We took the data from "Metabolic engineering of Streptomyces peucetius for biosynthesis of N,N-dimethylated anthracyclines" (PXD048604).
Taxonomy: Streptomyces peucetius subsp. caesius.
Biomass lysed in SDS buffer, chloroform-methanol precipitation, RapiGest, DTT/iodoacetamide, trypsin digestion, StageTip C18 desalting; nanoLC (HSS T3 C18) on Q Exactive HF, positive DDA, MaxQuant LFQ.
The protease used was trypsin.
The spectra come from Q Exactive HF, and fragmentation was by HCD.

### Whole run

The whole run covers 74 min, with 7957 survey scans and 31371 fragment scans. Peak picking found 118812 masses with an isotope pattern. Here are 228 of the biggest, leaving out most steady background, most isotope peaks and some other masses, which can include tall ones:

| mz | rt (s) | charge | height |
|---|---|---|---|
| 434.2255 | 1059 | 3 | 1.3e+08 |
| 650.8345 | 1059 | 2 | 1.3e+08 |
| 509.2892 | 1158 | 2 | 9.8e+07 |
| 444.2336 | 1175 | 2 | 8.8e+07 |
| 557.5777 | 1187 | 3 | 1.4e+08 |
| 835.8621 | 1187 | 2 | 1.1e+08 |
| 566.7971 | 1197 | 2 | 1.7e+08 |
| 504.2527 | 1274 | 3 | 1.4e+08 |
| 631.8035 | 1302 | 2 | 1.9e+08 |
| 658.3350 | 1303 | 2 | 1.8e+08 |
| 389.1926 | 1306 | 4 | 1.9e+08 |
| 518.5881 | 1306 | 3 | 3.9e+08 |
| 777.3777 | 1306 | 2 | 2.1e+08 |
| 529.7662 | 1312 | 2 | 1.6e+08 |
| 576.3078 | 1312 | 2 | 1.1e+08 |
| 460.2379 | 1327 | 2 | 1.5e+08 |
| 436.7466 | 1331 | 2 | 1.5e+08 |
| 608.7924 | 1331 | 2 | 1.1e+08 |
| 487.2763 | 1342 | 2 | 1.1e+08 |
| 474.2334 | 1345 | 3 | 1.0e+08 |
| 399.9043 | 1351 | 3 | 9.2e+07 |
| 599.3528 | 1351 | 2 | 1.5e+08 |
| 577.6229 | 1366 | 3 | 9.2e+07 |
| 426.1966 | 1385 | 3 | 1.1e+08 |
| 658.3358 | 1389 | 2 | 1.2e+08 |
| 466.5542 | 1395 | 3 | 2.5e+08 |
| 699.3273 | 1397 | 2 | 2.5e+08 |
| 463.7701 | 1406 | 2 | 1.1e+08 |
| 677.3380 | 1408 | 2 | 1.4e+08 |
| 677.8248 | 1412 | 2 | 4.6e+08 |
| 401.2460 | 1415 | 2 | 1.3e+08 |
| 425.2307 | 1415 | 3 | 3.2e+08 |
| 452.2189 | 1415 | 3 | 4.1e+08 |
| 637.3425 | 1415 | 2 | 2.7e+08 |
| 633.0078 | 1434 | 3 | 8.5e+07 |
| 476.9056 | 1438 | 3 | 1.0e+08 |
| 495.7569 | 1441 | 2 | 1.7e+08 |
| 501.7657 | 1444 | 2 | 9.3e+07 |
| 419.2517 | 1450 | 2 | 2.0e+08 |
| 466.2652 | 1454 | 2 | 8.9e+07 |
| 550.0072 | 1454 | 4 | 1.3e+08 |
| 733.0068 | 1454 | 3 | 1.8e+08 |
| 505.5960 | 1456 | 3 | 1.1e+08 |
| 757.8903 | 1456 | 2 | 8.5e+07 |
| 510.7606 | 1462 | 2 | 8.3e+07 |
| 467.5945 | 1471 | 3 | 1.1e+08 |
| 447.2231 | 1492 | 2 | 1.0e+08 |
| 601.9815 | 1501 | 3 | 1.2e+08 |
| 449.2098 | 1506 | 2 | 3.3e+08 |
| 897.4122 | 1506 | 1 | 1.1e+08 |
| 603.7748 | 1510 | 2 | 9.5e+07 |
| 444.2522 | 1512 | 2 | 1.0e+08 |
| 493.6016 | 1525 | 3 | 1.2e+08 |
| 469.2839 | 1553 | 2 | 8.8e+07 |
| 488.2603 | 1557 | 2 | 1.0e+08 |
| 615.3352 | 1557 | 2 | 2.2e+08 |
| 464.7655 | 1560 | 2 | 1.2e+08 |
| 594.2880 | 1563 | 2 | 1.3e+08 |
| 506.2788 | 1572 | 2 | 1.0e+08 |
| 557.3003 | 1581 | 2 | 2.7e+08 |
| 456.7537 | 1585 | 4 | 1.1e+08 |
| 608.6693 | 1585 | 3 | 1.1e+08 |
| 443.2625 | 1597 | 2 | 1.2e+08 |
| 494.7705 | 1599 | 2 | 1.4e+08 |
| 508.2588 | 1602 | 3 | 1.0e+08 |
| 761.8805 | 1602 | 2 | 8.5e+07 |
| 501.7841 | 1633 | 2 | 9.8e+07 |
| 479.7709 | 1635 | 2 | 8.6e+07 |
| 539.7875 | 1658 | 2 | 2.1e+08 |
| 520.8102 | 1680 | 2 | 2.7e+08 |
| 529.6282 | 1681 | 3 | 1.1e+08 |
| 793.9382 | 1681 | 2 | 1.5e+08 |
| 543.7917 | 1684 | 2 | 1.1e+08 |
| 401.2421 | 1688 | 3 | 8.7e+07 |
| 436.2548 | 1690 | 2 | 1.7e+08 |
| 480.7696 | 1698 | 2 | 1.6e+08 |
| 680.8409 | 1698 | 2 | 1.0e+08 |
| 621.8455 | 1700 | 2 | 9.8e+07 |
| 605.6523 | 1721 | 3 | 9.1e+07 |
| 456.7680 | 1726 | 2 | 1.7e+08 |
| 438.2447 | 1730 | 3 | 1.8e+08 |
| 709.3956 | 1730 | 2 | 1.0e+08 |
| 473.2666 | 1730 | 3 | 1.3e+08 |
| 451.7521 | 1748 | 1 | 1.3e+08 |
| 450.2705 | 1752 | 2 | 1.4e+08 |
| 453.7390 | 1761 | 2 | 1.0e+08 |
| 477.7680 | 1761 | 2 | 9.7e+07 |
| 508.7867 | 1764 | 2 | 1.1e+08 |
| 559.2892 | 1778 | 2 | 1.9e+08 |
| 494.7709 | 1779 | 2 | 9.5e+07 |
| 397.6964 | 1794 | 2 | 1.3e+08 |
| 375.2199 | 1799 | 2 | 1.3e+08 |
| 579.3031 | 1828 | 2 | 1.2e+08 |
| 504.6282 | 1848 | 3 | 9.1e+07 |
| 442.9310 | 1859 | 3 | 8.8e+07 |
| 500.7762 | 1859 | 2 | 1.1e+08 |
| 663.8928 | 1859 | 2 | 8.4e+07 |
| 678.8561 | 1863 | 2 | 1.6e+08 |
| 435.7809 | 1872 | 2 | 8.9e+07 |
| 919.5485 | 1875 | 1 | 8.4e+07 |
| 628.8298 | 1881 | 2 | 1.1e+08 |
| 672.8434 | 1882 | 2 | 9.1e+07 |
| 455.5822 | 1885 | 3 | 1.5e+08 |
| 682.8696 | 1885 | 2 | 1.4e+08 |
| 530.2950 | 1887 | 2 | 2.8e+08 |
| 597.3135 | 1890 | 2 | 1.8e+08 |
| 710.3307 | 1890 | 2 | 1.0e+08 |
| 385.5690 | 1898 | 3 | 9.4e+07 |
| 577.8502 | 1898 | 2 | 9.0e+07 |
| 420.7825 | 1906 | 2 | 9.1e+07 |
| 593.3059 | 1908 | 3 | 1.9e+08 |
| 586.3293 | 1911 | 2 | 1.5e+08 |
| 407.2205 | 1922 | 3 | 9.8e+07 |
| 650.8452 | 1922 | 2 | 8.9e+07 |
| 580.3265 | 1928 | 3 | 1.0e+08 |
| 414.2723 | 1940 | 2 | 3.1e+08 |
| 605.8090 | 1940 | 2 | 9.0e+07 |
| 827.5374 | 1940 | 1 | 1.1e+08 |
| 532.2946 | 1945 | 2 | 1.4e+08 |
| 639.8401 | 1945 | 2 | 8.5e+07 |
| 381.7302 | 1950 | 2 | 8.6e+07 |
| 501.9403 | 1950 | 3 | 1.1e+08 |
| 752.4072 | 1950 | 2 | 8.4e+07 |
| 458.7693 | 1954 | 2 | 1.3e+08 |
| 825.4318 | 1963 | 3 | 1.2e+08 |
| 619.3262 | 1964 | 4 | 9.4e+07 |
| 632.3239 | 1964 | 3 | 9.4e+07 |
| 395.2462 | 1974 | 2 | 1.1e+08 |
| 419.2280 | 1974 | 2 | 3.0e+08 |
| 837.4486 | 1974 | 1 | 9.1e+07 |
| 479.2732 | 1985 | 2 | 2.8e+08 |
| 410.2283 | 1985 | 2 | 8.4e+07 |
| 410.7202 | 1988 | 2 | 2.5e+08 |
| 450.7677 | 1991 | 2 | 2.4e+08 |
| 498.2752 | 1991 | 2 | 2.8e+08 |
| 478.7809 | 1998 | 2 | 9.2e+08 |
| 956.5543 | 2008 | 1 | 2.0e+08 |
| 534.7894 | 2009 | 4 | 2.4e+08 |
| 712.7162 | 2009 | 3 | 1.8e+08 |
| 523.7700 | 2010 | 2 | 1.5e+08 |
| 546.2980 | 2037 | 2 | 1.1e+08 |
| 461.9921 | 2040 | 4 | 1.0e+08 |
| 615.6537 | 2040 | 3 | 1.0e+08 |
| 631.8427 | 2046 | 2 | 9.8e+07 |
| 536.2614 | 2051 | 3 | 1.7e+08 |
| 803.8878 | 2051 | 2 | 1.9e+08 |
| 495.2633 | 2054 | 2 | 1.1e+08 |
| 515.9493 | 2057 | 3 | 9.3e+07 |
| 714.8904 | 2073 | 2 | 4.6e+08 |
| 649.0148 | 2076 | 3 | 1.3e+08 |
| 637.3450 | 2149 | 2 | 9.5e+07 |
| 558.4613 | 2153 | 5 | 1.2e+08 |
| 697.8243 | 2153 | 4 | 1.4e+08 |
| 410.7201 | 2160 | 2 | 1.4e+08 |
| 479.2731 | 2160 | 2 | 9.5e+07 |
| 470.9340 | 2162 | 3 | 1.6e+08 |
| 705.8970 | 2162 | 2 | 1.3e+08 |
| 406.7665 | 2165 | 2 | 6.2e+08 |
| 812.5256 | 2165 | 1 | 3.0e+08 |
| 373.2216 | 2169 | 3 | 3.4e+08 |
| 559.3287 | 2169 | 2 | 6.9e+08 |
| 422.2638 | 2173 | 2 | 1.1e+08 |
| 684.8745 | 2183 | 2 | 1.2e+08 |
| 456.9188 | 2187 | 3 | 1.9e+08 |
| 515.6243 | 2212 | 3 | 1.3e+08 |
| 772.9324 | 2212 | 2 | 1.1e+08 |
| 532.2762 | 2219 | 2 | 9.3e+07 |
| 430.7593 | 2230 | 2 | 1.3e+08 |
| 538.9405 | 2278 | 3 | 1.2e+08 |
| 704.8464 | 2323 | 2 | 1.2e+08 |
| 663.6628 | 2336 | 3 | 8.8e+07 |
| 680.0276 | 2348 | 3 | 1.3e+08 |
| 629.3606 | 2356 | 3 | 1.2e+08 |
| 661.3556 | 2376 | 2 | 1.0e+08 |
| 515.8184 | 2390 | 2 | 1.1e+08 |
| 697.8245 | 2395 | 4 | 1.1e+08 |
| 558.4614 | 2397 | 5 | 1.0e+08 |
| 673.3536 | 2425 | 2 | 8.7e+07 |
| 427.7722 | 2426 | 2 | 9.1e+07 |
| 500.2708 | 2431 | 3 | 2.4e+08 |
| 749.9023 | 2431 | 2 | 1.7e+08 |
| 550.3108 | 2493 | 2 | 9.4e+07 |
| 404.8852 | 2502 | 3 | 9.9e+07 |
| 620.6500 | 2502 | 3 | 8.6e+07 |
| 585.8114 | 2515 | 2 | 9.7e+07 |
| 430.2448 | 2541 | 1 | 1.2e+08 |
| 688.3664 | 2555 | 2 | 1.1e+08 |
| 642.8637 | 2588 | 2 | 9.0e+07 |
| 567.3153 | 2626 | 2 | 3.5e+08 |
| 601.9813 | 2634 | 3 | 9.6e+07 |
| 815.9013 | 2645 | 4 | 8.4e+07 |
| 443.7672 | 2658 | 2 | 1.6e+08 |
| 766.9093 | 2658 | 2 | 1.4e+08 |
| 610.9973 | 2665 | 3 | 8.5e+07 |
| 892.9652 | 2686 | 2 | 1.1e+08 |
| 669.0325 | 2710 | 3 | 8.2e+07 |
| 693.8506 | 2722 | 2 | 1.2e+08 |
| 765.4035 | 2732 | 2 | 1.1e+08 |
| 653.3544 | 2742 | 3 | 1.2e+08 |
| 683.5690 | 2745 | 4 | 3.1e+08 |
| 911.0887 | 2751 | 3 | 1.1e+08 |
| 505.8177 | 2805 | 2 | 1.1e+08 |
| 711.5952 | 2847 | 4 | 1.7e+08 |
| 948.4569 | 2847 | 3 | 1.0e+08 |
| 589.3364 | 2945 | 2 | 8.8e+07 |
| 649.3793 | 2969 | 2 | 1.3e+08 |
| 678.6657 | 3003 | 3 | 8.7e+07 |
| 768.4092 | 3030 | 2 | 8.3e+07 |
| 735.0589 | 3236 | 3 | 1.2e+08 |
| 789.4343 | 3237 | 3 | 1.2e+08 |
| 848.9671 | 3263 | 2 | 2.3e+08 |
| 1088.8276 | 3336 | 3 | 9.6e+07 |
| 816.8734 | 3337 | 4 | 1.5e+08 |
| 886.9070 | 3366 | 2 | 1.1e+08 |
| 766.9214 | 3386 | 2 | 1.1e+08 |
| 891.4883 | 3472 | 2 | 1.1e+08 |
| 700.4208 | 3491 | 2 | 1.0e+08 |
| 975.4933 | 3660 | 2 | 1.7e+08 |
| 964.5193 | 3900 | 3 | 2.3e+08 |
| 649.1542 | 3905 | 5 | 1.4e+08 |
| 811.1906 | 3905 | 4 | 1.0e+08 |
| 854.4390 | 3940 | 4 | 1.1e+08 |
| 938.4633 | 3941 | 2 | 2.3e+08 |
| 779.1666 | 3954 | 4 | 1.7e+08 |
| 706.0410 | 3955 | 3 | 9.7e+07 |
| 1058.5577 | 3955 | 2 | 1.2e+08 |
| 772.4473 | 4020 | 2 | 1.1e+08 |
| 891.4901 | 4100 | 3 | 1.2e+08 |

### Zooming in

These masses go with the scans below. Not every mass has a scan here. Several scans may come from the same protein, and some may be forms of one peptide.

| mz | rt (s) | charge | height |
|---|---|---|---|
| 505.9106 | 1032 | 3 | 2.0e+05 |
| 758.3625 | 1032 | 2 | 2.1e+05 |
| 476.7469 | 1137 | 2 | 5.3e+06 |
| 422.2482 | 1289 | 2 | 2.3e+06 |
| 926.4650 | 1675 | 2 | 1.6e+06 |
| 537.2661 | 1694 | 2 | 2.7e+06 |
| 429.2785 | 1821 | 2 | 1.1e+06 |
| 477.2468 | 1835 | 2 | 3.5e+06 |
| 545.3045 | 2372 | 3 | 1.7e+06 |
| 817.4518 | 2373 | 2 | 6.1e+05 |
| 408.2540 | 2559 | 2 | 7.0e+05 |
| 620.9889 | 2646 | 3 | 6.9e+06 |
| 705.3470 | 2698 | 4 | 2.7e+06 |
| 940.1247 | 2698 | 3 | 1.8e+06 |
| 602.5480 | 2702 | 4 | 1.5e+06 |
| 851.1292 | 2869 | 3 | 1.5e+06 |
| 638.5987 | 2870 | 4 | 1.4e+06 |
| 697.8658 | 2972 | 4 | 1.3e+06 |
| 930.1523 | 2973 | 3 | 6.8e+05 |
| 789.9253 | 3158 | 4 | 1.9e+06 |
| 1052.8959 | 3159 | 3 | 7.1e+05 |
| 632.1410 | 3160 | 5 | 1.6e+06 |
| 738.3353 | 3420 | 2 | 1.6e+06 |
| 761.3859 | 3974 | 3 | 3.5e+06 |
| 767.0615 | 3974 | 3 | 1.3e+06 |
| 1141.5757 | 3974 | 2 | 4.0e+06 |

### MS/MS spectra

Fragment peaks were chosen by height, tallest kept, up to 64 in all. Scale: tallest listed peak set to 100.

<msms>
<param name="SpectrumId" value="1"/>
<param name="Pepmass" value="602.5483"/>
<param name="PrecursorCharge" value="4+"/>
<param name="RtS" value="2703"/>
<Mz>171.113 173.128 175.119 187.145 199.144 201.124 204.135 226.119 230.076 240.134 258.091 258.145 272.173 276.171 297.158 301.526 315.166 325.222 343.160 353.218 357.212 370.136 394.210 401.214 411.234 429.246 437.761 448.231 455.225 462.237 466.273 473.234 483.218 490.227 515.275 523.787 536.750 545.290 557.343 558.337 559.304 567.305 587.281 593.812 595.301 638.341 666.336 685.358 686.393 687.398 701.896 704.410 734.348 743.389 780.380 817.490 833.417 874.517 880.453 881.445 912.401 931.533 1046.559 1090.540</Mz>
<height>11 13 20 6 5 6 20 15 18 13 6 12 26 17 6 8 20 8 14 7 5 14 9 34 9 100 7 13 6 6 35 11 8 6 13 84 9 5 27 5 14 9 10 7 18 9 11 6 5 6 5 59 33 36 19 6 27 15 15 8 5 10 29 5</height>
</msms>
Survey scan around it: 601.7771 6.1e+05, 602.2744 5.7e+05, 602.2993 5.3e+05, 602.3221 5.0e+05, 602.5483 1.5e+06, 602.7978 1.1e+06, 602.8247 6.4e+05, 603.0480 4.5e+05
Candidate peptides:
#1 RGAYFANPC[Carbamidomethyl]FTQIHPTC[Carbamidomethyl]IPR via the M+1 peak, 99%
Ions assigned:
m/z 175.119: y1
m/z 272.173: y2
m/z 448.231: b4
m/z 545.290: y4
m/z 567.305: a5
m/z 595.301: b5
m/z 638.341: a6
m/z 666.336: b6
m/z 685.358: y11++
m/z 743.389: y6
m/z 780.380: b7
m/z 880.453: y7

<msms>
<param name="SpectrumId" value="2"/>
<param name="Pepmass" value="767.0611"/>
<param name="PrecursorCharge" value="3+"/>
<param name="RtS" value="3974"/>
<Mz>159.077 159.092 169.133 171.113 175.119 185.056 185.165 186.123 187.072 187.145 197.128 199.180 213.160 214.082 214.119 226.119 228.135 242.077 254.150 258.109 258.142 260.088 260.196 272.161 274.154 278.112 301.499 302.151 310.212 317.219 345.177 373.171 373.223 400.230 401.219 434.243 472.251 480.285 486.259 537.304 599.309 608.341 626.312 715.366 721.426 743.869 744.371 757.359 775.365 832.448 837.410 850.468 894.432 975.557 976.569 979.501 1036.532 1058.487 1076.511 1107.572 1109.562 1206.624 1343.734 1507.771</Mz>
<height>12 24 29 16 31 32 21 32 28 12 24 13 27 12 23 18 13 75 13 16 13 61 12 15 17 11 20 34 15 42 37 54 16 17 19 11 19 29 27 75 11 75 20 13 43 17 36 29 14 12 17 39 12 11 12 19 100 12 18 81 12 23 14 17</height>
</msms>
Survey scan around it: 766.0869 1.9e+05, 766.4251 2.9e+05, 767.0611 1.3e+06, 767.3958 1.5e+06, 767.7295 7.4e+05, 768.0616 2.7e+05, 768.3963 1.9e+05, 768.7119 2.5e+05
Candidate peptides:
#1 DSGLLGTM[Oxidation]PGFVAGEELAGYGLK via the M+1 peak, 60%
#2 DSGLLGTMP[Oxidation]GFVAGEELAGYGLK via the M+1 peak, 30%
Ions assigned, taking the likeliest candidate:
m/z 159.077: int(GT)
m/z 171.113: int(GL)
m/z 185.056: b2-H2O
m/z 187.072: int(GE)
m/z 228.135: int(VAG)
m/z 242.077: b3-H2O
m/z 254.150: int(LGT-H2O)
m/z 258.109: int(AGE)
m/z 260.088: b3
m/z 260.196: y2
m/z 272.161: int(LGT)
m/z 278.112: int(GYG)
m/z 302.151: int(PGF)
m/z 317.219: y3
m/z 345.177: a4
m/z 373.171: b4
m/z 401.219: int(PGFV)
m/z 480.285: y4
m/z 486.259: b5
m/z 537.304: y5
m/z 608.341: y6
m/z 626.312: b7-H2O
m/z 721.426: y7
m/z 832.448: y8-H2O
m/z 850.468: y8
m/z 979.501: y9
m/z 1036.532: y10
m/z 1107.572: y11
m/z 1206.624: y12
m/z 1507.771: y15

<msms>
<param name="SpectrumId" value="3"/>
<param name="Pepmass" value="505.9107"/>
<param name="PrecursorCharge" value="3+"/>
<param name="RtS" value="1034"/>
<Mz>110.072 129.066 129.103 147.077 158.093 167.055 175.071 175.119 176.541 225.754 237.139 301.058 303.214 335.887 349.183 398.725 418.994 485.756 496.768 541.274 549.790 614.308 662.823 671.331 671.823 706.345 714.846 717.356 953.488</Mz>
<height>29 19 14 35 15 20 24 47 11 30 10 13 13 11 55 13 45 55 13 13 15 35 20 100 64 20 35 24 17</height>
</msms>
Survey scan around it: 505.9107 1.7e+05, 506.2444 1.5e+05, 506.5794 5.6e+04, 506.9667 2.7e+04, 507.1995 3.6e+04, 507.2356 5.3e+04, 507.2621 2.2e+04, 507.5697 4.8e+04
Candidate peptides:
#1 SSNEQPRGPVDSSR, 99%
Source protein: Agmatinase (speB, A0ABY6I5F6)
Ions assigned:
m/z 147.077: a2
m/z 158.093: y1-NH3
m/z 175.071: b2
m/z 175.119: y1
m/z 349.183: y3
m/z 485.756: y9++
m/z 541.274: y10-NH3++
m/z 549.790: y10++
m/z 614.308: y11++
m/z 662.823: y12-NH3++
m/z 671.331: y12++
m/z 714.846: y13++
m/z 717.356: y7
m/z 953.488: y9-NH3

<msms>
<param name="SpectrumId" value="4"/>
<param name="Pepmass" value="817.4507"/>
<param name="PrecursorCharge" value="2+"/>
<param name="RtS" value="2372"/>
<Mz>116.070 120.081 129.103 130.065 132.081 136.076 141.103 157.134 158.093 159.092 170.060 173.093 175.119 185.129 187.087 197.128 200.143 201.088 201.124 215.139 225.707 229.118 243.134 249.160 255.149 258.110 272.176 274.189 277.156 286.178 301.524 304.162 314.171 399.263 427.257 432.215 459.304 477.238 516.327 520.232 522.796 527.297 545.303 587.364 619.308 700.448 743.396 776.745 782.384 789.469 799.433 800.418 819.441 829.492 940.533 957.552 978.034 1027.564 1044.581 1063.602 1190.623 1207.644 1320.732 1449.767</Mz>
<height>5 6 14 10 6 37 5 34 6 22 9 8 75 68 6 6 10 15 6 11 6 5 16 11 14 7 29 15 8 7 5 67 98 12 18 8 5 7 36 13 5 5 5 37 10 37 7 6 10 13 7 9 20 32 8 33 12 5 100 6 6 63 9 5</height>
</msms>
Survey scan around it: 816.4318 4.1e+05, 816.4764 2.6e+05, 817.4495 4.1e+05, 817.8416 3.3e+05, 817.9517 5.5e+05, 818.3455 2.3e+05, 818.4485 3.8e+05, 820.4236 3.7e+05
Candidate peptides:
#1 LAELYSQELAGK[Carbamidomethyl]VR, 90%
Ions assigned:
m/z 136.076: immonium Y
m/z 157.134: a2
m/z 158.093: y1-NH3
m/z 173.093: int(AE-CO)
m/z 175.119: y1
m/z 185.129: b2
m/z 201.088: int(AE)
m/z 215.139: int(EL-CO)
m/z 243.134: int(EL)
m/z 249.160: int(LY-CO)
m/z 258.110: int(QE)
m/z 274.189: y2
m/z 277.156: int(LY)
m/z 286.178: a3
m/z 314.171: b3
m/z 399.263: a4
m/z 427.257: b4
m/z 459.304: y3
m/z 477.238: int(AELY)
m/z 516.327: y4
m/z 522.796: y9++
m/z 587.364: y5
m/z 700.448: y6
m/z 829.492: y7
m/z 957.552: y8
m/z 1027.564: y9-NH3
m/z 1044.581: y9
m/z 1190.623: y10-NH3
m/z 1207.644: y10
m/z 1320.732: y11
m/z 1449.767: y12

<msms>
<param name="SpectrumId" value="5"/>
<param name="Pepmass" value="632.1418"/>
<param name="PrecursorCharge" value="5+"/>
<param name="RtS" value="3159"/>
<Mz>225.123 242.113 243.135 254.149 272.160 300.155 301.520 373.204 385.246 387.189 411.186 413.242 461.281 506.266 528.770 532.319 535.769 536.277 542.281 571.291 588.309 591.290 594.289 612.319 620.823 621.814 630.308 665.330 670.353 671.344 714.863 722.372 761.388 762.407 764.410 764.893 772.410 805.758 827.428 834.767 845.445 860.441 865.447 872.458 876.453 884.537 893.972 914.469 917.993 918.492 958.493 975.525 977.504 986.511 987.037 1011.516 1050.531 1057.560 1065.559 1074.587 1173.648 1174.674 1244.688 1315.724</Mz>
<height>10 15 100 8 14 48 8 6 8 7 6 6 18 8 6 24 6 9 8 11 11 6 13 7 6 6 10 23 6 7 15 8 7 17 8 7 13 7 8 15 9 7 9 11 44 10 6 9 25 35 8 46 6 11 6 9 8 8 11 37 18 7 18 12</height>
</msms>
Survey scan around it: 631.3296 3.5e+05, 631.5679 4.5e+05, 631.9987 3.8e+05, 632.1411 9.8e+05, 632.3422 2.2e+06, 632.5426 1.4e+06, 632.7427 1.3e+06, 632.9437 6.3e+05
Candidate peptides:
#1 IELGEISTALSAHPDVAHAAVVVNETAGTKR, 99%
Ions assigned:
m/z 225.123: b2-H2O
m/z 243.135: b2
m/z 254.149: int(ALS-H2O)
m/z 272.160: int(ALS)
m/z 300.155: int(ELG)
m/z 373.204: int(ISTA)
m/z 385.246: a4
m/z 387.189: int(GEIS)
m/z 413.242: b4
m/z 461.281: y4
m/z 532.319: y5
m/z 542.281: b5
m/z 591.290: int(PDVAHA)
m/z 612.319: y18+++
m/z 762.407: y7
m/z 805.758: y24+++
m/z 834.767: y25+++
m/z 872.458: y26+++
m/z 876.453: y8
m/z 914.469: b9
m/z 917.993: y18++
m/z 918.492: b28+++
m/z 958.493: y9-NH3
m/z 975.525: y9
m/z 977.504: y19-H2O++
m/z 986.511: y19++
m/z 1057.560: y10-NH3
m/z 1065.559: y21++
m/z 1074.587: y10
m/z 1173.648: y11
m/z 1244.688: y12
m/z 1315.724: y13

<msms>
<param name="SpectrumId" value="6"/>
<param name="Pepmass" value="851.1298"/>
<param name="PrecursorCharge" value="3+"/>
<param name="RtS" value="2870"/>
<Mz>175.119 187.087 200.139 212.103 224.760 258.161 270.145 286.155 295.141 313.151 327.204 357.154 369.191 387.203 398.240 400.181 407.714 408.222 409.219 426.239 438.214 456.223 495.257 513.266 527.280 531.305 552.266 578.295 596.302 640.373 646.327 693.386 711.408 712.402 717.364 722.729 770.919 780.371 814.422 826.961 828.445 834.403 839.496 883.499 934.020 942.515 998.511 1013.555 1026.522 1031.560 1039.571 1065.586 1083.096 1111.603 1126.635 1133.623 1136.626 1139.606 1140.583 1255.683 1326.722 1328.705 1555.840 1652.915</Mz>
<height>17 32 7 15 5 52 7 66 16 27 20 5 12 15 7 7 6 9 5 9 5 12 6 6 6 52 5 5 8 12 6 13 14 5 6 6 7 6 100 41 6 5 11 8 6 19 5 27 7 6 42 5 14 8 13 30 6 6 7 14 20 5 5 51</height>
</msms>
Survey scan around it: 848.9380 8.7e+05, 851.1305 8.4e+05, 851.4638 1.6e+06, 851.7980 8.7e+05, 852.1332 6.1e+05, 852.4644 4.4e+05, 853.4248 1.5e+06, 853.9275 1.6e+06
Candidate peptides:
#1 VWTSPNTLPTKAEIAKPADWVAR, 99%
Source protein: Zinc-dependent metalloprotease (OGH68_20405, A0ABY6I997)
Ions assigned:
m/z 175.119: y1
m/z 200.139: int(KA)
m/z 212.103: int(PN)
m/z 258.161: a2
m/z 286.155: b2
m/z 295.141: int(PNT-H2O)
m/z 313.151: int(PNT)
m/z 327.204: int(PTK)
m/z 369.191: b3-H2O
m/z 387.203: b3
m/z 398.240: int(PTKA)
m/z 400.181: int(TSPN)
m/z 407.714: y7++
m/z 426.239: int(PNTL)
m/z 456.223: b4-H2O
m/z 527.280: int(PTKAE)
m/z 531.305: y4
m/z 646.327: y5
m/z 717.364: y6
m/z 814.422: y7
m/z 826.961: y15++
m/z 883.499: y16++
m/z 934.020: y17++
m/z 942.515: y8
m/z 1013.555: y9
m/z 1039.571: y19++
m/z 1083.096: y20++
m/z 1126.635: y10
m/z 1133.623: y21++
m/z 1255.683: y11
m/z 1326.722: y12
m/z 1652.915: y15

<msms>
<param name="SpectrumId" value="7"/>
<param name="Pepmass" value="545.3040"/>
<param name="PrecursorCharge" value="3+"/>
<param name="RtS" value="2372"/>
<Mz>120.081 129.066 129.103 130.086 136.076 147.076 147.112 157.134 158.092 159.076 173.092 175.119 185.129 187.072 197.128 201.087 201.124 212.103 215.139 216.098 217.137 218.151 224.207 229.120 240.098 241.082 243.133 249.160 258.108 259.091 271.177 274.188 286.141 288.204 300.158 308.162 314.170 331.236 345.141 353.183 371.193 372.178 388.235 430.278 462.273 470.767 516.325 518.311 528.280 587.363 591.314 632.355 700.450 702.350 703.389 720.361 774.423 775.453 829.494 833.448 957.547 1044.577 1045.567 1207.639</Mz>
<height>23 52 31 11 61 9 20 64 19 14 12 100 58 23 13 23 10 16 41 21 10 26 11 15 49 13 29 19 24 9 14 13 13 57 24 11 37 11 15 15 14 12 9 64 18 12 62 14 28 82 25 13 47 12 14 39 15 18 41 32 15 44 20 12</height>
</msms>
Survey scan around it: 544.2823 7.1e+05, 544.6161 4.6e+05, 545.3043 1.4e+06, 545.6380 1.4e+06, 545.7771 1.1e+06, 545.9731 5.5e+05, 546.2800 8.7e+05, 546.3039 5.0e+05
The same neutral mass as scan 4, at another charge and at about the same time. The peaks in common include that scan's y2, y4, y5, y6, y7, y8, y9 and y10.
Candidate peptides:
#1 LAELYSQELAGK[Carbamidomethyl]VR, 75%
Ions assigned:
m/z 136.076: immonium Y
m/z 157.134: a2
m/z 158.092: y1-NH3
m/z 175.119: y1
m/z 185.129: b2
m/z 274.188: y2
m/z 314.170: b3
m/z 345.141: int(SQE)
m/z 353.183: int(QEL-H2O)
m/z 371.193: int(QEL)
m/z 470.767: y8-NH3++
m/z 516.325: y4
m/z 587.363: y5
m/z 700.450: y6
m/z 829.494: y7
m/z 957.547: y8
m/z 1044.577: y9
m/z 1207.639: y10

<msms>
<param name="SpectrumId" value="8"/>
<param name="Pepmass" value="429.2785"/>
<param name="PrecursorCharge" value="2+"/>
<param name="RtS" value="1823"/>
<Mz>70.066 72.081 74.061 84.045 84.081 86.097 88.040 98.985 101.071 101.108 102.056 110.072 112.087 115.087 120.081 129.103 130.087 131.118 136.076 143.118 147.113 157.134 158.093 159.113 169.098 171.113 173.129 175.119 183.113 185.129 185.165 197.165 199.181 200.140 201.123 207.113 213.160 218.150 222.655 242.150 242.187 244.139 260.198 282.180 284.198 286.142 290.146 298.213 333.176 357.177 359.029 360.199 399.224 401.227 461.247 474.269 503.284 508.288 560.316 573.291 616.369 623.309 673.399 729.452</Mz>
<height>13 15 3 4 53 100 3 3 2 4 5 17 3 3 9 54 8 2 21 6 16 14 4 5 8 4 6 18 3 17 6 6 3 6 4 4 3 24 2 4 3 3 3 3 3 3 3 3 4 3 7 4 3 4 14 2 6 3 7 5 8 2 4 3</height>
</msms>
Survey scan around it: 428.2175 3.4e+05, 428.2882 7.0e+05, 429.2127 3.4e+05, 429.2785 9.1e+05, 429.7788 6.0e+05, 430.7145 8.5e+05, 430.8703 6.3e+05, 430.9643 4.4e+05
Candidate peptides:
#1 KLLGLDAK, 99%
Source protein: Zinc-dependent metalloprotease (OGH68_20405, A0ABY6I997)
Ions assigned:
m/z 84.081: immonium K-NH3
m/z 86.097: immonium L/I
m/z 88.040: immonium D
m/z 101.108: a1
m/z 129.103: y1-H2O
m/z 130.087: y1-NH3
m/z 147.113: y1
m/z 200.140: y2-H2O
m/z 201.123: y2-NH3
m/z 218.150: y2
m/z 242.187: b2
m/z 284.198: int(LLG)
m/z 286.142: int(GLD)
m/z 333.176: y3
m/z 357.177: int(GLDA)
m/z 399.224: int(LGLD)
m/z 503.284: y5
m/z 616.369: y6
m/z 729.452: y7
Likely also present: IALVTGGAR/2 at m/z 429.26, with y1 175.119, b2 185.129, b3 298.213, y4 360.199, y5 461.247, y6 560.316, y7 673.399

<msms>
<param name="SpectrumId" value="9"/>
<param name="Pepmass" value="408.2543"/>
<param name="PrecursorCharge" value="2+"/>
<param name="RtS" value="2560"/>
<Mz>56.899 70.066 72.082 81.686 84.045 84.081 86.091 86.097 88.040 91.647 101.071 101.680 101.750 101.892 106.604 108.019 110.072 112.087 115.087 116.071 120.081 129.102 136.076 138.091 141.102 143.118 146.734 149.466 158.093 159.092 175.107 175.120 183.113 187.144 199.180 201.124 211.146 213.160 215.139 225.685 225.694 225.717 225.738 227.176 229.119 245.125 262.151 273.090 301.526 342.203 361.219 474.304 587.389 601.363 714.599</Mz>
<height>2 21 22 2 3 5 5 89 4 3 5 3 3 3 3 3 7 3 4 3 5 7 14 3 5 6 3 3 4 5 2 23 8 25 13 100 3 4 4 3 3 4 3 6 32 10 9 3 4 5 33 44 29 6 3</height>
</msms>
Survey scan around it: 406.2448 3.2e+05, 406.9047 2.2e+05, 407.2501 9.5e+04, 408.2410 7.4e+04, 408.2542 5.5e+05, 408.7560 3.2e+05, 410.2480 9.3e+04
Candidate peptides:
#1 DLLLVSR, 99%
Source protein: SDR family NAD(P)-dependent oxidoreductase (OGH68_35470, A0ABY6IHL6)
Ions assigned:
m/z 72.082: immonium V
m/z 86.097: immonium L/I
m/z 88.040: a1
m/z 112.087: immonium R-NH3
m/z 158.093: y1-NH3
m/z 175.120: y1
m/z 199.180: int(LL-CO)
m/z 201.124: a2
m/z 213.160: int(LV)
m/z 227.176: int(LL)
m/z 229.119: b2
m/z 245.125: y2-NH3
m/z 262.151: y2
m/z 342.203: b3
m/z 361.219: y3
m/z 474.304: y4
m/z 587.389: y5

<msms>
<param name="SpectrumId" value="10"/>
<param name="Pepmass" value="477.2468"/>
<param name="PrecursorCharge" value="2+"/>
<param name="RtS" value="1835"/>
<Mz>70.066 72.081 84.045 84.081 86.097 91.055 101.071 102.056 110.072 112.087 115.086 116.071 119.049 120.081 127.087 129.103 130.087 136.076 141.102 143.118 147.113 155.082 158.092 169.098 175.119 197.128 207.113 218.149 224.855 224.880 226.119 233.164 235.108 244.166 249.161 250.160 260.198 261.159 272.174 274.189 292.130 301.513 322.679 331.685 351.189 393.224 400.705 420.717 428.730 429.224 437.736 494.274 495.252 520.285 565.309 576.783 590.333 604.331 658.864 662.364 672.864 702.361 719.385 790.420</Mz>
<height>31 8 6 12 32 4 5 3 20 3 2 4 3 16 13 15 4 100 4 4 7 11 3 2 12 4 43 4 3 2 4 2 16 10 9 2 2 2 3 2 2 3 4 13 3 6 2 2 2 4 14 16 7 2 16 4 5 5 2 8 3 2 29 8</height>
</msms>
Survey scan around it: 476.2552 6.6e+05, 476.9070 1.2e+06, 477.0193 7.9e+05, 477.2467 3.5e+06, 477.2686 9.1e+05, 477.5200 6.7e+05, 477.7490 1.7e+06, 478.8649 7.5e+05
Candidate peptides:
#1 YAGPATFAR, 99%
Source protein: Agmatinase (speB, A0ABY6I5F6)
Ions assigned:
m/z 70.066: immonium P
m/z 112.087: immonium R-NH3
m/z 120.081: immonium F
m/z 127.087: int(GP-CO)
m/z 136.076: immonium Y
m/z 141.102: int(PA-CO)
m/z 155.082: int(GP)
m/z 158.092: y1-NH3
m/z 169.098: int(PA)
m/z 175.119: y1
m/z 207.113: a2
m/z 226.119: int(AGP)
m/z 235.108: b2
m/z 292.130: b3
m/z 322.679: y6-H2O++
m/z 331.685: y6++
m/z 351.189: y7-H2O++
m/z 393.224: y3
m/z 494.274: y4
m/z 565.309: y5
m/z 662.364: y6
m/z 702.361: y7-NH3
m/z 719.385: y7
m/z 790.420: y8

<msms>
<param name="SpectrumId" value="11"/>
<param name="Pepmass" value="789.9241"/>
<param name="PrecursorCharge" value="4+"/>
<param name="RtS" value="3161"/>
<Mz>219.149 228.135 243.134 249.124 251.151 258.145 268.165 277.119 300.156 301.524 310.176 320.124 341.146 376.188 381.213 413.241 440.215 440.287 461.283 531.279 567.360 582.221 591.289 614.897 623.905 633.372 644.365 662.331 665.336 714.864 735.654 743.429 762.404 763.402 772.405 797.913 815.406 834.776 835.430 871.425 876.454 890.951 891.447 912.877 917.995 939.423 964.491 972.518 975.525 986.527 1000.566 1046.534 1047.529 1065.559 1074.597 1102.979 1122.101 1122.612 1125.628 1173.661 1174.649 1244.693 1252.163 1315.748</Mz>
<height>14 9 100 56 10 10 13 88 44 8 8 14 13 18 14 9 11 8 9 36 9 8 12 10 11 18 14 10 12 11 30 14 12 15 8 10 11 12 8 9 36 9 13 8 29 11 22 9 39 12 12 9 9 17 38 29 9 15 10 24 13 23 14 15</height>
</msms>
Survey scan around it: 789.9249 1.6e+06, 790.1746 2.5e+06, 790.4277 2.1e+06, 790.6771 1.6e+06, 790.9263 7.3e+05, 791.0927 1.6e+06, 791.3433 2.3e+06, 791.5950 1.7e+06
The same neutral mass as scan 5, in a different charge state and at about the same time. Recurring here: scan 5's y10, y11, y12, y13, y18++, y19++, y21++ and y25+++.
Candidate peptides:
#1 IELGEISTALSAHPDVAHAAVVVNETAGTKR, 99%
Ions assigned:
m/z 243.134: b2
m/z 300.156: int(ELG)
m/z 413.241: b4
m/z 461.283: y4
m/z 591.289: int(PDVAHA)
m/z 633.372: y6
m/z 762.404: y7
m/z 834.776: y25+++
m/z 876.454: y8
m/z 917.995: y18++
m/z 975.525: y9
m/z 986.527: y19++
m/z 1065.559: y21++
m/z 1074.597: y10
m/z 1122.101: y22++
m/z 1122.612: y22++ isotope
m/z 1173.661: y11
m/z 1244.693: y12
m/z 1315.748: y13

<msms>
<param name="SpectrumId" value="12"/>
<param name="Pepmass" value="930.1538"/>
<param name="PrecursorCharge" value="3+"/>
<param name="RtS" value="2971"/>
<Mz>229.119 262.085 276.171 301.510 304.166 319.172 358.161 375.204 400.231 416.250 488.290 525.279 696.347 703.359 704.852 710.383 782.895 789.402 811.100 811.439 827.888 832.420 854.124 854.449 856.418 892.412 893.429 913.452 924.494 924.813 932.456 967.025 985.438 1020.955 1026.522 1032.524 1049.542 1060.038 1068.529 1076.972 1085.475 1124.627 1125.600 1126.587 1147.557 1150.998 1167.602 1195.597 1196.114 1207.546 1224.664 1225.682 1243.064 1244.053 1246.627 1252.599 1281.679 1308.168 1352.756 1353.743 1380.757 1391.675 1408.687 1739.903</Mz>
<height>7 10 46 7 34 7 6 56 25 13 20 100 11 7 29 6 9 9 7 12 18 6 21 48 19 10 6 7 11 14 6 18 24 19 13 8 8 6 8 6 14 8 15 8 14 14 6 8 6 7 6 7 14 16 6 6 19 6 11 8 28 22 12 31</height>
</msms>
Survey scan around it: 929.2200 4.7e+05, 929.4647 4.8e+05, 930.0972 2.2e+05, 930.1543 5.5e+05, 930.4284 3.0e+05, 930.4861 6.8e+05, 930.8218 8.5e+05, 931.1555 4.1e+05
Candidate peptides:
#1 LDEVGRADVAVVGVPFDSGVSYRPGAR, 90%
Source protein: Agmatinase (speB, A0ABY6I5F6)
Ions assigned:
m/z 229.119: b2
m/z 358.161: b3
m/z 400.231: y4
m/z 525.279: y10++
m/z 696.347: y13-NH3++
m/z 704.852: y13++
m/z 782.895: y15++
m/z 789.402: y7-NH3
m/z 811.100: y24+++
m/z 811.439: y24+++ isotope
m/z 832.420: y16++
m/z 856.418: b8
m/z 967.025: y19++
m/z 1026.522: b10
m/z 1032.524: y10-NH3
m/z 1049.542: y10
m/z 1060.038: y21++
m/z 1125.600: b11
m/z 1147.557: y11-NH3
m/z 1224.664: b12
m/z 1281.679: b13
m/z 1352.756: a14
m/z 1380.757: b14
m/z 1391.675: y13-NH3
m/z 1408.687: y13
m/z 1739.903: b17

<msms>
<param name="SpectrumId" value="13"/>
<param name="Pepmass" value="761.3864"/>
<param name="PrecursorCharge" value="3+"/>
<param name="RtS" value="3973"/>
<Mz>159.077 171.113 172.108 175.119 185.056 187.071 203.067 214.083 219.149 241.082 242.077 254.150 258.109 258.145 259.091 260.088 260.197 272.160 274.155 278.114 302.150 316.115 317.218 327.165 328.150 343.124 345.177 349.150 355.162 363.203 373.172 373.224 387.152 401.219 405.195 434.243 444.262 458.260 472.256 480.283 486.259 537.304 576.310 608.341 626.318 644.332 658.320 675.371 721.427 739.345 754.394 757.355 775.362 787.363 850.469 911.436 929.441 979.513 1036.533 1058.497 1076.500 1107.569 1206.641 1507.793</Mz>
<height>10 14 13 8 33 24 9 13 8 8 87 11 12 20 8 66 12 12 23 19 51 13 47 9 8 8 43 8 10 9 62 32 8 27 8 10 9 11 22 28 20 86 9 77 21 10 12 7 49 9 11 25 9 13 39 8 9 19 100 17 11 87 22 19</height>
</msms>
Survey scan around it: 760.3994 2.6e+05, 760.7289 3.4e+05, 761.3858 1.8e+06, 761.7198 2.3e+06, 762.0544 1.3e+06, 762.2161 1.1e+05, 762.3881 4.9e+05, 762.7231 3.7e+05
Candidate peptides:
#1 DSGLLGTMPGFVAGEELAGYGLK, 99%
Ions assigned:
m/z 159.077: int(GT)
m/z 171.113: int(GL)
m/z 185.056: b2-H2O
m/z 187.071: int(GE)
m/z 203.067: b2
m/z 241.082: int(EE-H2O)
m/z 242.077: b3-H2O
m/z 254.150: int(LGT-H2O)
m/z 258.109: int(AGE)
m/z 258.145: int(SGL)
m/z 259.091: int(EE)
m/z 260.088: b3
m/z 260.197: y2
m/z 272.160: int(LGT)
m/z 278.114: int(GYG)
m/z 302.150: int(PGF)
m/z 316.115: int(GEE)
m/z 317.218: y3
m/z 345.177: a4
m/z 349.150: int(AGYG)
m/z 355.162: b4-H2O
m/z 373.172: b4
m/z 387.152: int(AGEE)
m/z 401.219: int(PGFV)
m/z 458.260: a5
m/z 472.256: int(PGFVA)
m/z 480.283: y4
m/z 486.259: b5
m/z 537.304: y5
m/z 608.341: y6
m/z 626.318: b7-H2O
m/z 644.332: b7
m/z 721.427: y7
m/z 754.394: y15++
m/z 757.355: b8-H2O
m/z 775.362: b8
m/z 850.469: y8
m/z 911.436: b10-H2O
m/z 929.441: b10
m/z 979.513: y9
m/z 1036.533: y10
m/z 1058.497: b11-H2O
m/z 1076.500: b11
m/z 1107.569: y11
m/z 1206.641: y12
m/z 1507.793: y15

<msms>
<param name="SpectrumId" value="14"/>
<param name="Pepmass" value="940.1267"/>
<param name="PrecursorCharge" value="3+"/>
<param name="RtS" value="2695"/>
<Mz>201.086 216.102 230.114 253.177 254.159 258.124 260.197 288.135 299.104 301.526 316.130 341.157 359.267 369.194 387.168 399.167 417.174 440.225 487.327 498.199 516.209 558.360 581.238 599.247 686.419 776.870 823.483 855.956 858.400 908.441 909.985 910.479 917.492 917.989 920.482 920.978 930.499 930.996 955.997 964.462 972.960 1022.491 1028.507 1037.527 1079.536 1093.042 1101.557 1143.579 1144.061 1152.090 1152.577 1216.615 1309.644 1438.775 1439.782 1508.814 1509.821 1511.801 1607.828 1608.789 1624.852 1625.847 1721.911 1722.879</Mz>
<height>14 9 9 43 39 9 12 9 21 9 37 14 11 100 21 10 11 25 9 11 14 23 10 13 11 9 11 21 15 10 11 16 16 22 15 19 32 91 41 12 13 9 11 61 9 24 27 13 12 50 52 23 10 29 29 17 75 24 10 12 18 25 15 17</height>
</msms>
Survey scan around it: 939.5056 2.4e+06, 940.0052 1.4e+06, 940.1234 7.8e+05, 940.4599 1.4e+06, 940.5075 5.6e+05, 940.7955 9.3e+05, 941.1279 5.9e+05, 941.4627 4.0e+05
Candidate peptides:
#1 EAWETQYAEAQQRFEQHQAQVIK, 99%
Ions assigned:
m/z 201.086: b2
m/z 260.197: y2
m/z 359.267: y3
m/z 387.168: b3
m/z 399.167: int(WET-H2O)
m/z 417.174: int(WET)
m/z 487.327: y4
m/z 498.199: b4-H2O
m/z 516.209: b4
m/z 558.360: y5
m/z 599.247: b5-H2O
m/z 686.419: y6
m/z 823.483: y7
m/z 855.956: y14++
m/z 920.482: y15++
m/z 920.978: y15++ isotope
m/z 955.997: y16++
m/z 1028.507: y17-H2O++
m/z 1037.527: y17++
m/z 1093.042: y18-NH3++
m/z 1101.557: y18++
m/z 1143.579: y19-NH3++
m/z 1152.090: y19++
m/z 1216.615: y20++
m/z 1309.644: y21++
m/z 1511.801: y12

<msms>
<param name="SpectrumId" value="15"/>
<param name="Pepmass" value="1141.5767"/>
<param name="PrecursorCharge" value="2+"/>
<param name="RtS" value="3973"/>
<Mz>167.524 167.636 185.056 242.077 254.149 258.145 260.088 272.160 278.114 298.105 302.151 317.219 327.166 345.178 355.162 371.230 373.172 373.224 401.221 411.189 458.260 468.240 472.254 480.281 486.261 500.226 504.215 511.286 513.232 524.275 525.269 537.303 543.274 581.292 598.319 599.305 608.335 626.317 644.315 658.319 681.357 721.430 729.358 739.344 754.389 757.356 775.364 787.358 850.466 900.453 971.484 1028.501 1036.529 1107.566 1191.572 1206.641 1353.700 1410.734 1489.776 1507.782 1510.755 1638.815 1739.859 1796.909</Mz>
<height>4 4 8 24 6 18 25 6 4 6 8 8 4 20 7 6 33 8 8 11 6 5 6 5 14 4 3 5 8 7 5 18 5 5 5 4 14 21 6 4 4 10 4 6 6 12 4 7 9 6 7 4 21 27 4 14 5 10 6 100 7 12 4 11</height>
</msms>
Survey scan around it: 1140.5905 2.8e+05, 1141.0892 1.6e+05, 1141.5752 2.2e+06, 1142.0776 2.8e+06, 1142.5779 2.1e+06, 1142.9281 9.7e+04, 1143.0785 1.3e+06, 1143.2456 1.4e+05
Same neutral mass as scan 13, at another charge and at about the same time. The peaks in common include that scan's y6, y7, y8, y10, y11, y12, y15 and y15++.
Candidate peptides:
#1 DSGLLGTMPGFVAGEELAGYGLK, 99%
Ions assigned:
m/z 185.056: b2-H2O
m/z 242.077: b3-H2O
m/z 254.149: int(LGT-H2O)
m/z 258.145: int(SGL)
m/z 260.088: b3
m/z 272.160: int(LGT)
m/z 278.114: int(GYG)
m/z 302.151: int(PGF)
m/z 317.219: y3
m/z 345.178: a4
m/z 355.162: b4-H2O
m/z 371.230: int(SGLL)
m/z 373.172: b4
m/z 401.221: int(PGFV)
m/z 458.260: a5
m/z 468.240: b5-H2O
m/z 472.254: int(PGFVA)
m/z 480.281: y4
m/z 486.261: b5
m/z 525.269: b6-H2O
m/z 537.303: y5
m/z 543.274: b6
m/z 608.335: y6
m/z 626.317: b7-H2O
m/z 644.315: b7
m/z 721.430: y7
m/z 754.389: y15++
m/z 757.356: b8-H2O
m/z 775.364: b8
m/z 850.466: y8
m/z 1036.529: y10
m/z 1107.566: y11
m/z 1206.641: y12
m/z 1353.700: y13
m/z 1410.734: y14
m/z 1489.776: y15-H2O
m/z 1507.782: y15
m/z 1638.815: y16
m/z 1739.859: y17
m/z 1796.909: y18

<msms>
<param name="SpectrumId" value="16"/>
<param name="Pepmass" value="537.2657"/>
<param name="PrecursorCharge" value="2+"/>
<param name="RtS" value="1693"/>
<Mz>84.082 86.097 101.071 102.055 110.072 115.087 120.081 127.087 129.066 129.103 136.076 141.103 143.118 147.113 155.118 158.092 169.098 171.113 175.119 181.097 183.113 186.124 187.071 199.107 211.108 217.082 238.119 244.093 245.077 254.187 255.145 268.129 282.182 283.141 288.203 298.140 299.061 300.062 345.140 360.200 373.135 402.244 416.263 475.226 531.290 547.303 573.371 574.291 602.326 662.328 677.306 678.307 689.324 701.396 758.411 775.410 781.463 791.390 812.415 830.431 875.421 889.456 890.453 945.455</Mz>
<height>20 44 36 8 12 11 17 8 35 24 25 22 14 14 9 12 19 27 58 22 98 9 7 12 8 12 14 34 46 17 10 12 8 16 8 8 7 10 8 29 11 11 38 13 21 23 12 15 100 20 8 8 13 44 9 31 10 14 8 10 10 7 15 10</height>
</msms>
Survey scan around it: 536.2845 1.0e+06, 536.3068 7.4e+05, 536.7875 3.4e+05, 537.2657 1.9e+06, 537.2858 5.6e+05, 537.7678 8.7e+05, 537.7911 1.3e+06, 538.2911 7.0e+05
Candidate peptides:
#1 GADEVADQLR, 99%
Source protein: Agmatinase (speB, A0ABY6I5F6)
Ions assigned:
m/z 86.097: immonium L/I
m/z 101.071: a2
m/z 102.055: immonium E
m/z 129.066: b2
m/z 158.092: y1-NH3
m/z 175.119: y1
m/z 244.093: b3
m/z 288.203: y2
m/z 345.140: a4
m/z 373.135: b4
m/z 416.263: y3
m/z 531.290: y4
m/z 602.326: y5
m/z 701.396: y6
m/z 830.431: y7

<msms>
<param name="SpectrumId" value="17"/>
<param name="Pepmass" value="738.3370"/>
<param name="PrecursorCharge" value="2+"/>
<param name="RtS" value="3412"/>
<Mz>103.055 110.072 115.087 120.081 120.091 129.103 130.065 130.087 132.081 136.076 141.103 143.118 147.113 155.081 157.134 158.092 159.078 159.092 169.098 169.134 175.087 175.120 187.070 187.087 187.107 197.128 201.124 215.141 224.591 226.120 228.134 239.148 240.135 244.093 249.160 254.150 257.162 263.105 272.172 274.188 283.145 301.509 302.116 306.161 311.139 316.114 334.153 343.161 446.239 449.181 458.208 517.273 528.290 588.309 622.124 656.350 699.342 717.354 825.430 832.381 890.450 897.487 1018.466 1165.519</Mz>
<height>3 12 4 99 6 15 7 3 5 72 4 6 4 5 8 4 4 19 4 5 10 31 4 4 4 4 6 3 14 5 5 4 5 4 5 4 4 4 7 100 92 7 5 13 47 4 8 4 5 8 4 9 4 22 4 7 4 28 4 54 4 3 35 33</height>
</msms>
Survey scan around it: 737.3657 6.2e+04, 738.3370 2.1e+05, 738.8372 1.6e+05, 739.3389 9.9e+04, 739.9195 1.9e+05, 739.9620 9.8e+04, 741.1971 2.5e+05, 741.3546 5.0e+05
Candidate peptides:
#1 FYFWDEAAGDVR, 99%
Source protein: Low specificity L-threonine aldolase (OGH68_04260, A0ABY6I1B2)
Ions assigned:
m/z 120.081: immonium F
m/z 136.076: immonium Y
m/z 158.092: y1-NH3
m/z 159.092: immonium W
m/z 175.120: y1
m/z 244.093: int(AGD)
m/z 257.162: y2-NH3
m/z 274.188: y2
m/z 283.145: a2
m/z 302.116: int(WD)
m/z 306.161: int(FW-CO)
m/z 311.139: b2
m/z 316.114: int(DEA)
m/z 334.153: int(FW)
m/z 343.161: int(AGDV)
m/z 446.239: y4
m/z 449.181: int(FWD)
m/z 458.208: b3
m/z 517.273: y5
m/z 588.309: y6
m/z 699.342: y7-H2O
m/z 717.354: y7
m/z 832.381: y8
m/z 1018.466: y9
m/z 1165.519: y10

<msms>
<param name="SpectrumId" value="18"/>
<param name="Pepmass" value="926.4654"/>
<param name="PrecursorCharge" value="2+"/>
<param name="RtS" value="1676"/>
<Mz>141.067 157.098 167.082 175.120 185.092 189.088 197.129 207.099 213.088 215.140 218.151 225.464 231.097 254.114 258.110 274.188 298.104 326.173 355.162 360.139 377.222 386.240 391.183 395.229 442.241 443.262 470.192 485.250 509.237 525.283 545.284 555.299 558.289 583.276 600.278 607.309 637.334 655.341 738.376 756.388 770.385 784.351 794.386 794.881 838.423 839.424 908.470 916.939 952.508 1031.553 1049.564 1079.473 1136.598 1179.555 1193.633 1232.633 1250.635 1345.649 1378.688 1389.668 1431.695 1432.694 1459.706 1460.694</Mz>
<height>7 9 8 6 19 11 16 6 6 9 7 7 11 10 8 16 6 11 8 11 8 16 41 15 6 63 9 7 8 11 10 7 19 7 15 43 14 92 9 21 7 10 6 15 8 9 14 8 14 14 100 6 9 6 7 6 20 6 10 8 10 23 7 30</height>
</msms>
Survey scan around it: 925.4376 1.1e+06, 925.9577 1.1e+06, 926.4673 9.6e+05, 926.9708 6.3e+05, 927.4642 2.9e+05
Candidate peptides:
#1 ITEEGAGGSPPVTPN[Deamidated]GPAAK via the M+1 peak, 80%
Ions assigned:
m/z 157.098: int(SP-CO)
m/z 167.082: int(SP-H2O)
m/z 185.092: int(SP)
m/z 197.129: b2-H2O
m/z 213.088: int(PN[Deamidated])
m/z 215.140: b2
m/z 218.151: y2
m/z 231.097: int(TE)
m/z 258.110: int(EGA)
m/z 326.173: b3-H2O
m/z 360.139: int(TEE)
m/z 386.240: y4
m/z 395.229: int(PPVT)
m/z 443.262: y5
m/z 509.237: int(PN[Deamidated]GPAA)
m/z 525.283: y11++
m/z 558.289: y6
m/z 583.276: b6-H2O
m/z 607.309: int(PPVTPN[Deamidated])
m/z 655.341: y7
m/z 738.376: y8-H2O
m/z 756.388: y8
m/z 784.351: b9-H2O
m/z 838.423: y9-NH3
m/z 839.424: y9-NH3 isotope
m/z 952.508: y10
m/z 1031.553: y11-H2O
m/z 1049.564: y11
m/z 1136.598: y12
m/z 1193.633: y13
m/z 1232.633: y14-H2O
m/z 1250.635: y14
m/z 1378.688: y16

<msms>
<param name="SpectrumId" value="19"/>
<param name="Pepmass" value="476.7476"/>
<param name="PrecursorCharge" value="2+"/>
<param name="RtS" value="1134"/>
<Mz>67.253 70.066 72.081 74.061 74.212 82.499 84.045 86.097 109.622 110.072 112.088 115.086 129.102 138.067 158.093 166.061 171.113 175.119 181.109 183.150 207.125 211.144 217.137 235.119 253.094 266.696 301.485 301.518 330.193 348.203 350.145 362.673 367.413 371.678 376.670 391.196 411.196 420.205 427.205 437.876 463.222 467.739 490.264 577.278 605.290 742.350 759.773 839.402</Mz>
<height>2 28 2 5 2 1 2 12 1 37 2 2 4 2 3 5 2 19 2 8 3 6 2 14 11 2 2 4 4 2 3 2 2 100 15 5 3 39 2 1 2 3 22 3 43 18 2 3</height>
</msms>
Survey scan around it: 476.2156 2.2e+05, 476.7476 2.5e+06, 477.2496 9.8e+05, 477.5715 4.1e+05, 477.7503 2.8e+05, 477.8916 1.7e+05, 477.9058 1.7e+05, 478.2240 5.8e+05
Candidate peptides:
#1 LPHDVSER, 99%
Source protein: Low specificity L-threonine aldolase (OGH68_04260, A0ABY6I1B2)
Ions assigned:
m/z 70.066: immonium P
m/z 72.081: immonium V
m/z 84.045: immonium E-H2O
m/z 86.097: immonium L/I
m/z 110.072: immonium H
m/z 112.088: immonium R-NH3
m/z 158.093: y1-NH3
m/z 175.119: y1
m/z 183.150: a2
m/z 207.125: int(PH-CO)
m/z 211.144: b2
m/z 235.119: int(PH)
m/z 253.094: int(HD)
m/z 330.193: b3-H2O
m/z 348.203: b3
m/z 350.145: int(PHD)
m/z 362.673: y6-H2O++
m/z 371.678: y6++
m/z 391.196: y3
m/z 411.196: y7-H2O++
m/z 420.205: y7++
m/z 467.739: parent-H2O++
m/z 490.264: y4
m/z 605.290: y5
m/z 742.350: y6
m/z 839.402: y7

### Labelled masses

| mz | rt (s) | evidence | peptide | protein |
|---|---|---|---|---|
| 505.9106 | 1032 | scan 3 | SSNEQPRGPVDSSR | speB |
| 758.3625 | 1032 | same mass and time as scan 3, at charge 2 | SSNEQPRGPVDSSR | speB |
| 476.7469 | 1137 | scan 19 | LPHDVSER | Low specificity L-threonine aldolase (A0ABY6I1B2) |
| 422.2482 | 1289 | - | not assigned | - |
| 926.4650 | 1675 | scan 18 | ITEEGAGGSPPVTPN[Deamidated]GPAAK via the M+1 peak (uncertain) | - |
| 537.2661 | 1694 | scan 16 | GADEVADQLR | speB |
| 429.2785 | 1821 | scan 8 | KLLGLDAK | Zinc-dependent metalloprotease (A0ABY6I997) |
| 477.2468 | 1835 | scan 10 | YAGPATFAR | speB |
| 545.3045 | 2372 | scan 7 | LAELYSQELAGK[Carbamidomethyl]VR (uncertain) | - |
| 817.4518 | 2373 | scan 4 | LAELYSQELAGK[Carbamidomethyl]VR | - |
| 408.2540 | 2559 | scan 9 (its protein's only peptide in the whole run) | DLLLVSR | SDR family NAD(P)-dependent oxidoreductase (A0ABY6IHL6) (rests on one peptide) |
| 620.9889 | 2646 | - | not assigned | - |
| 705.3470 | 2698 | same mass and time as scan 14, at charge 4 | EAWETQYAEAQQRFEQHQAQVIK | - |
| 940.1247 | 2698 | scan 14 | EAWETQYAEAQQRFEQHQAQVIK | - |
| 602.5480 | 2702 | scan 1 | RGAYFANPC[Carbamidomethyl]FTQIHPTC[Carbamidomethyl]IPR via the M+1 peak | - |
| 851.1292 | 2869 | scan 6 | VWTSPNTLPTKAEIAKPADWVAR | Zinc-dependent metalloprotease (A0ABY6I997) |
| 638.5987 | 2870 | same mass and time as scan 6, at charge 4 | VWTSPNTLPTKAEIAKPADWVAR | Zinc-dependent metalloprotease (A0ABY6I997) |
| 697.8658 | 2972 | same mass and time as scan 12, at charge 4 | LDEVGRADVAVVGVPFDSGVSYRPGAR | speB |
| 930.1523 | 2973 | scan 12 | LDEVGRADVAVVGVPFDSGVSYRPGAR | speB |
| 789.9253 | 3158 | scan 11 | IELGEISTALSAHPDVAHAAVVVNETAGTKR | - |
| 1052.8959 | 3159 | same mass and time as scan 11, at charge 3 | IELGEISTALSAHPDVAHAAVVVNETAGTKR | - |
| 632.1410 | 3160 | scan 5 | IELGEISTALSAHPDVAHAAVVVNETAGTKR | - |
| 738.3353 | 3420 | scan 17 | FYFWDEAAGDVR | Low specificity L-threonine aldolase (A0ABY6I1B2) |
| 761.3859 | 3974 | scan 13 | DSGLLGTMPGFVAGEELAGYGLK | - |
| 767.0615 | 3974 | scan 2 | DSGLLGTM[Oxidation]PGFVAGEELAGYGLK via the M+1 peak (site uncertain) | - |
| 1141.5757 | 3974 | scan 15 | DSGLLGTMPGFVAGEELAGYGLK | - |

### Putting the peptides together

- Scans 3, 10, 12 and 16: 4 peptides of Agmatinase (speB, A0ABY6I5F6). These scans cover residues 2-15, 19-27, 31-57 and 220-229 of its 323 residues.
- Scans 6 and 8: 2 peptides of Zinc-dependent metalloprotease (OGH68_20405, A0ABY6I997). These scans cover residues 320-327 and 353-375 of its 384 residues.
- Scans 17 and 19: 2 peptides of Low specificity L-threonine aldolase (OGH68_04260, A0ABY6I1B2). These scans cover residues 309-316 and 323-334 of its 361 residues.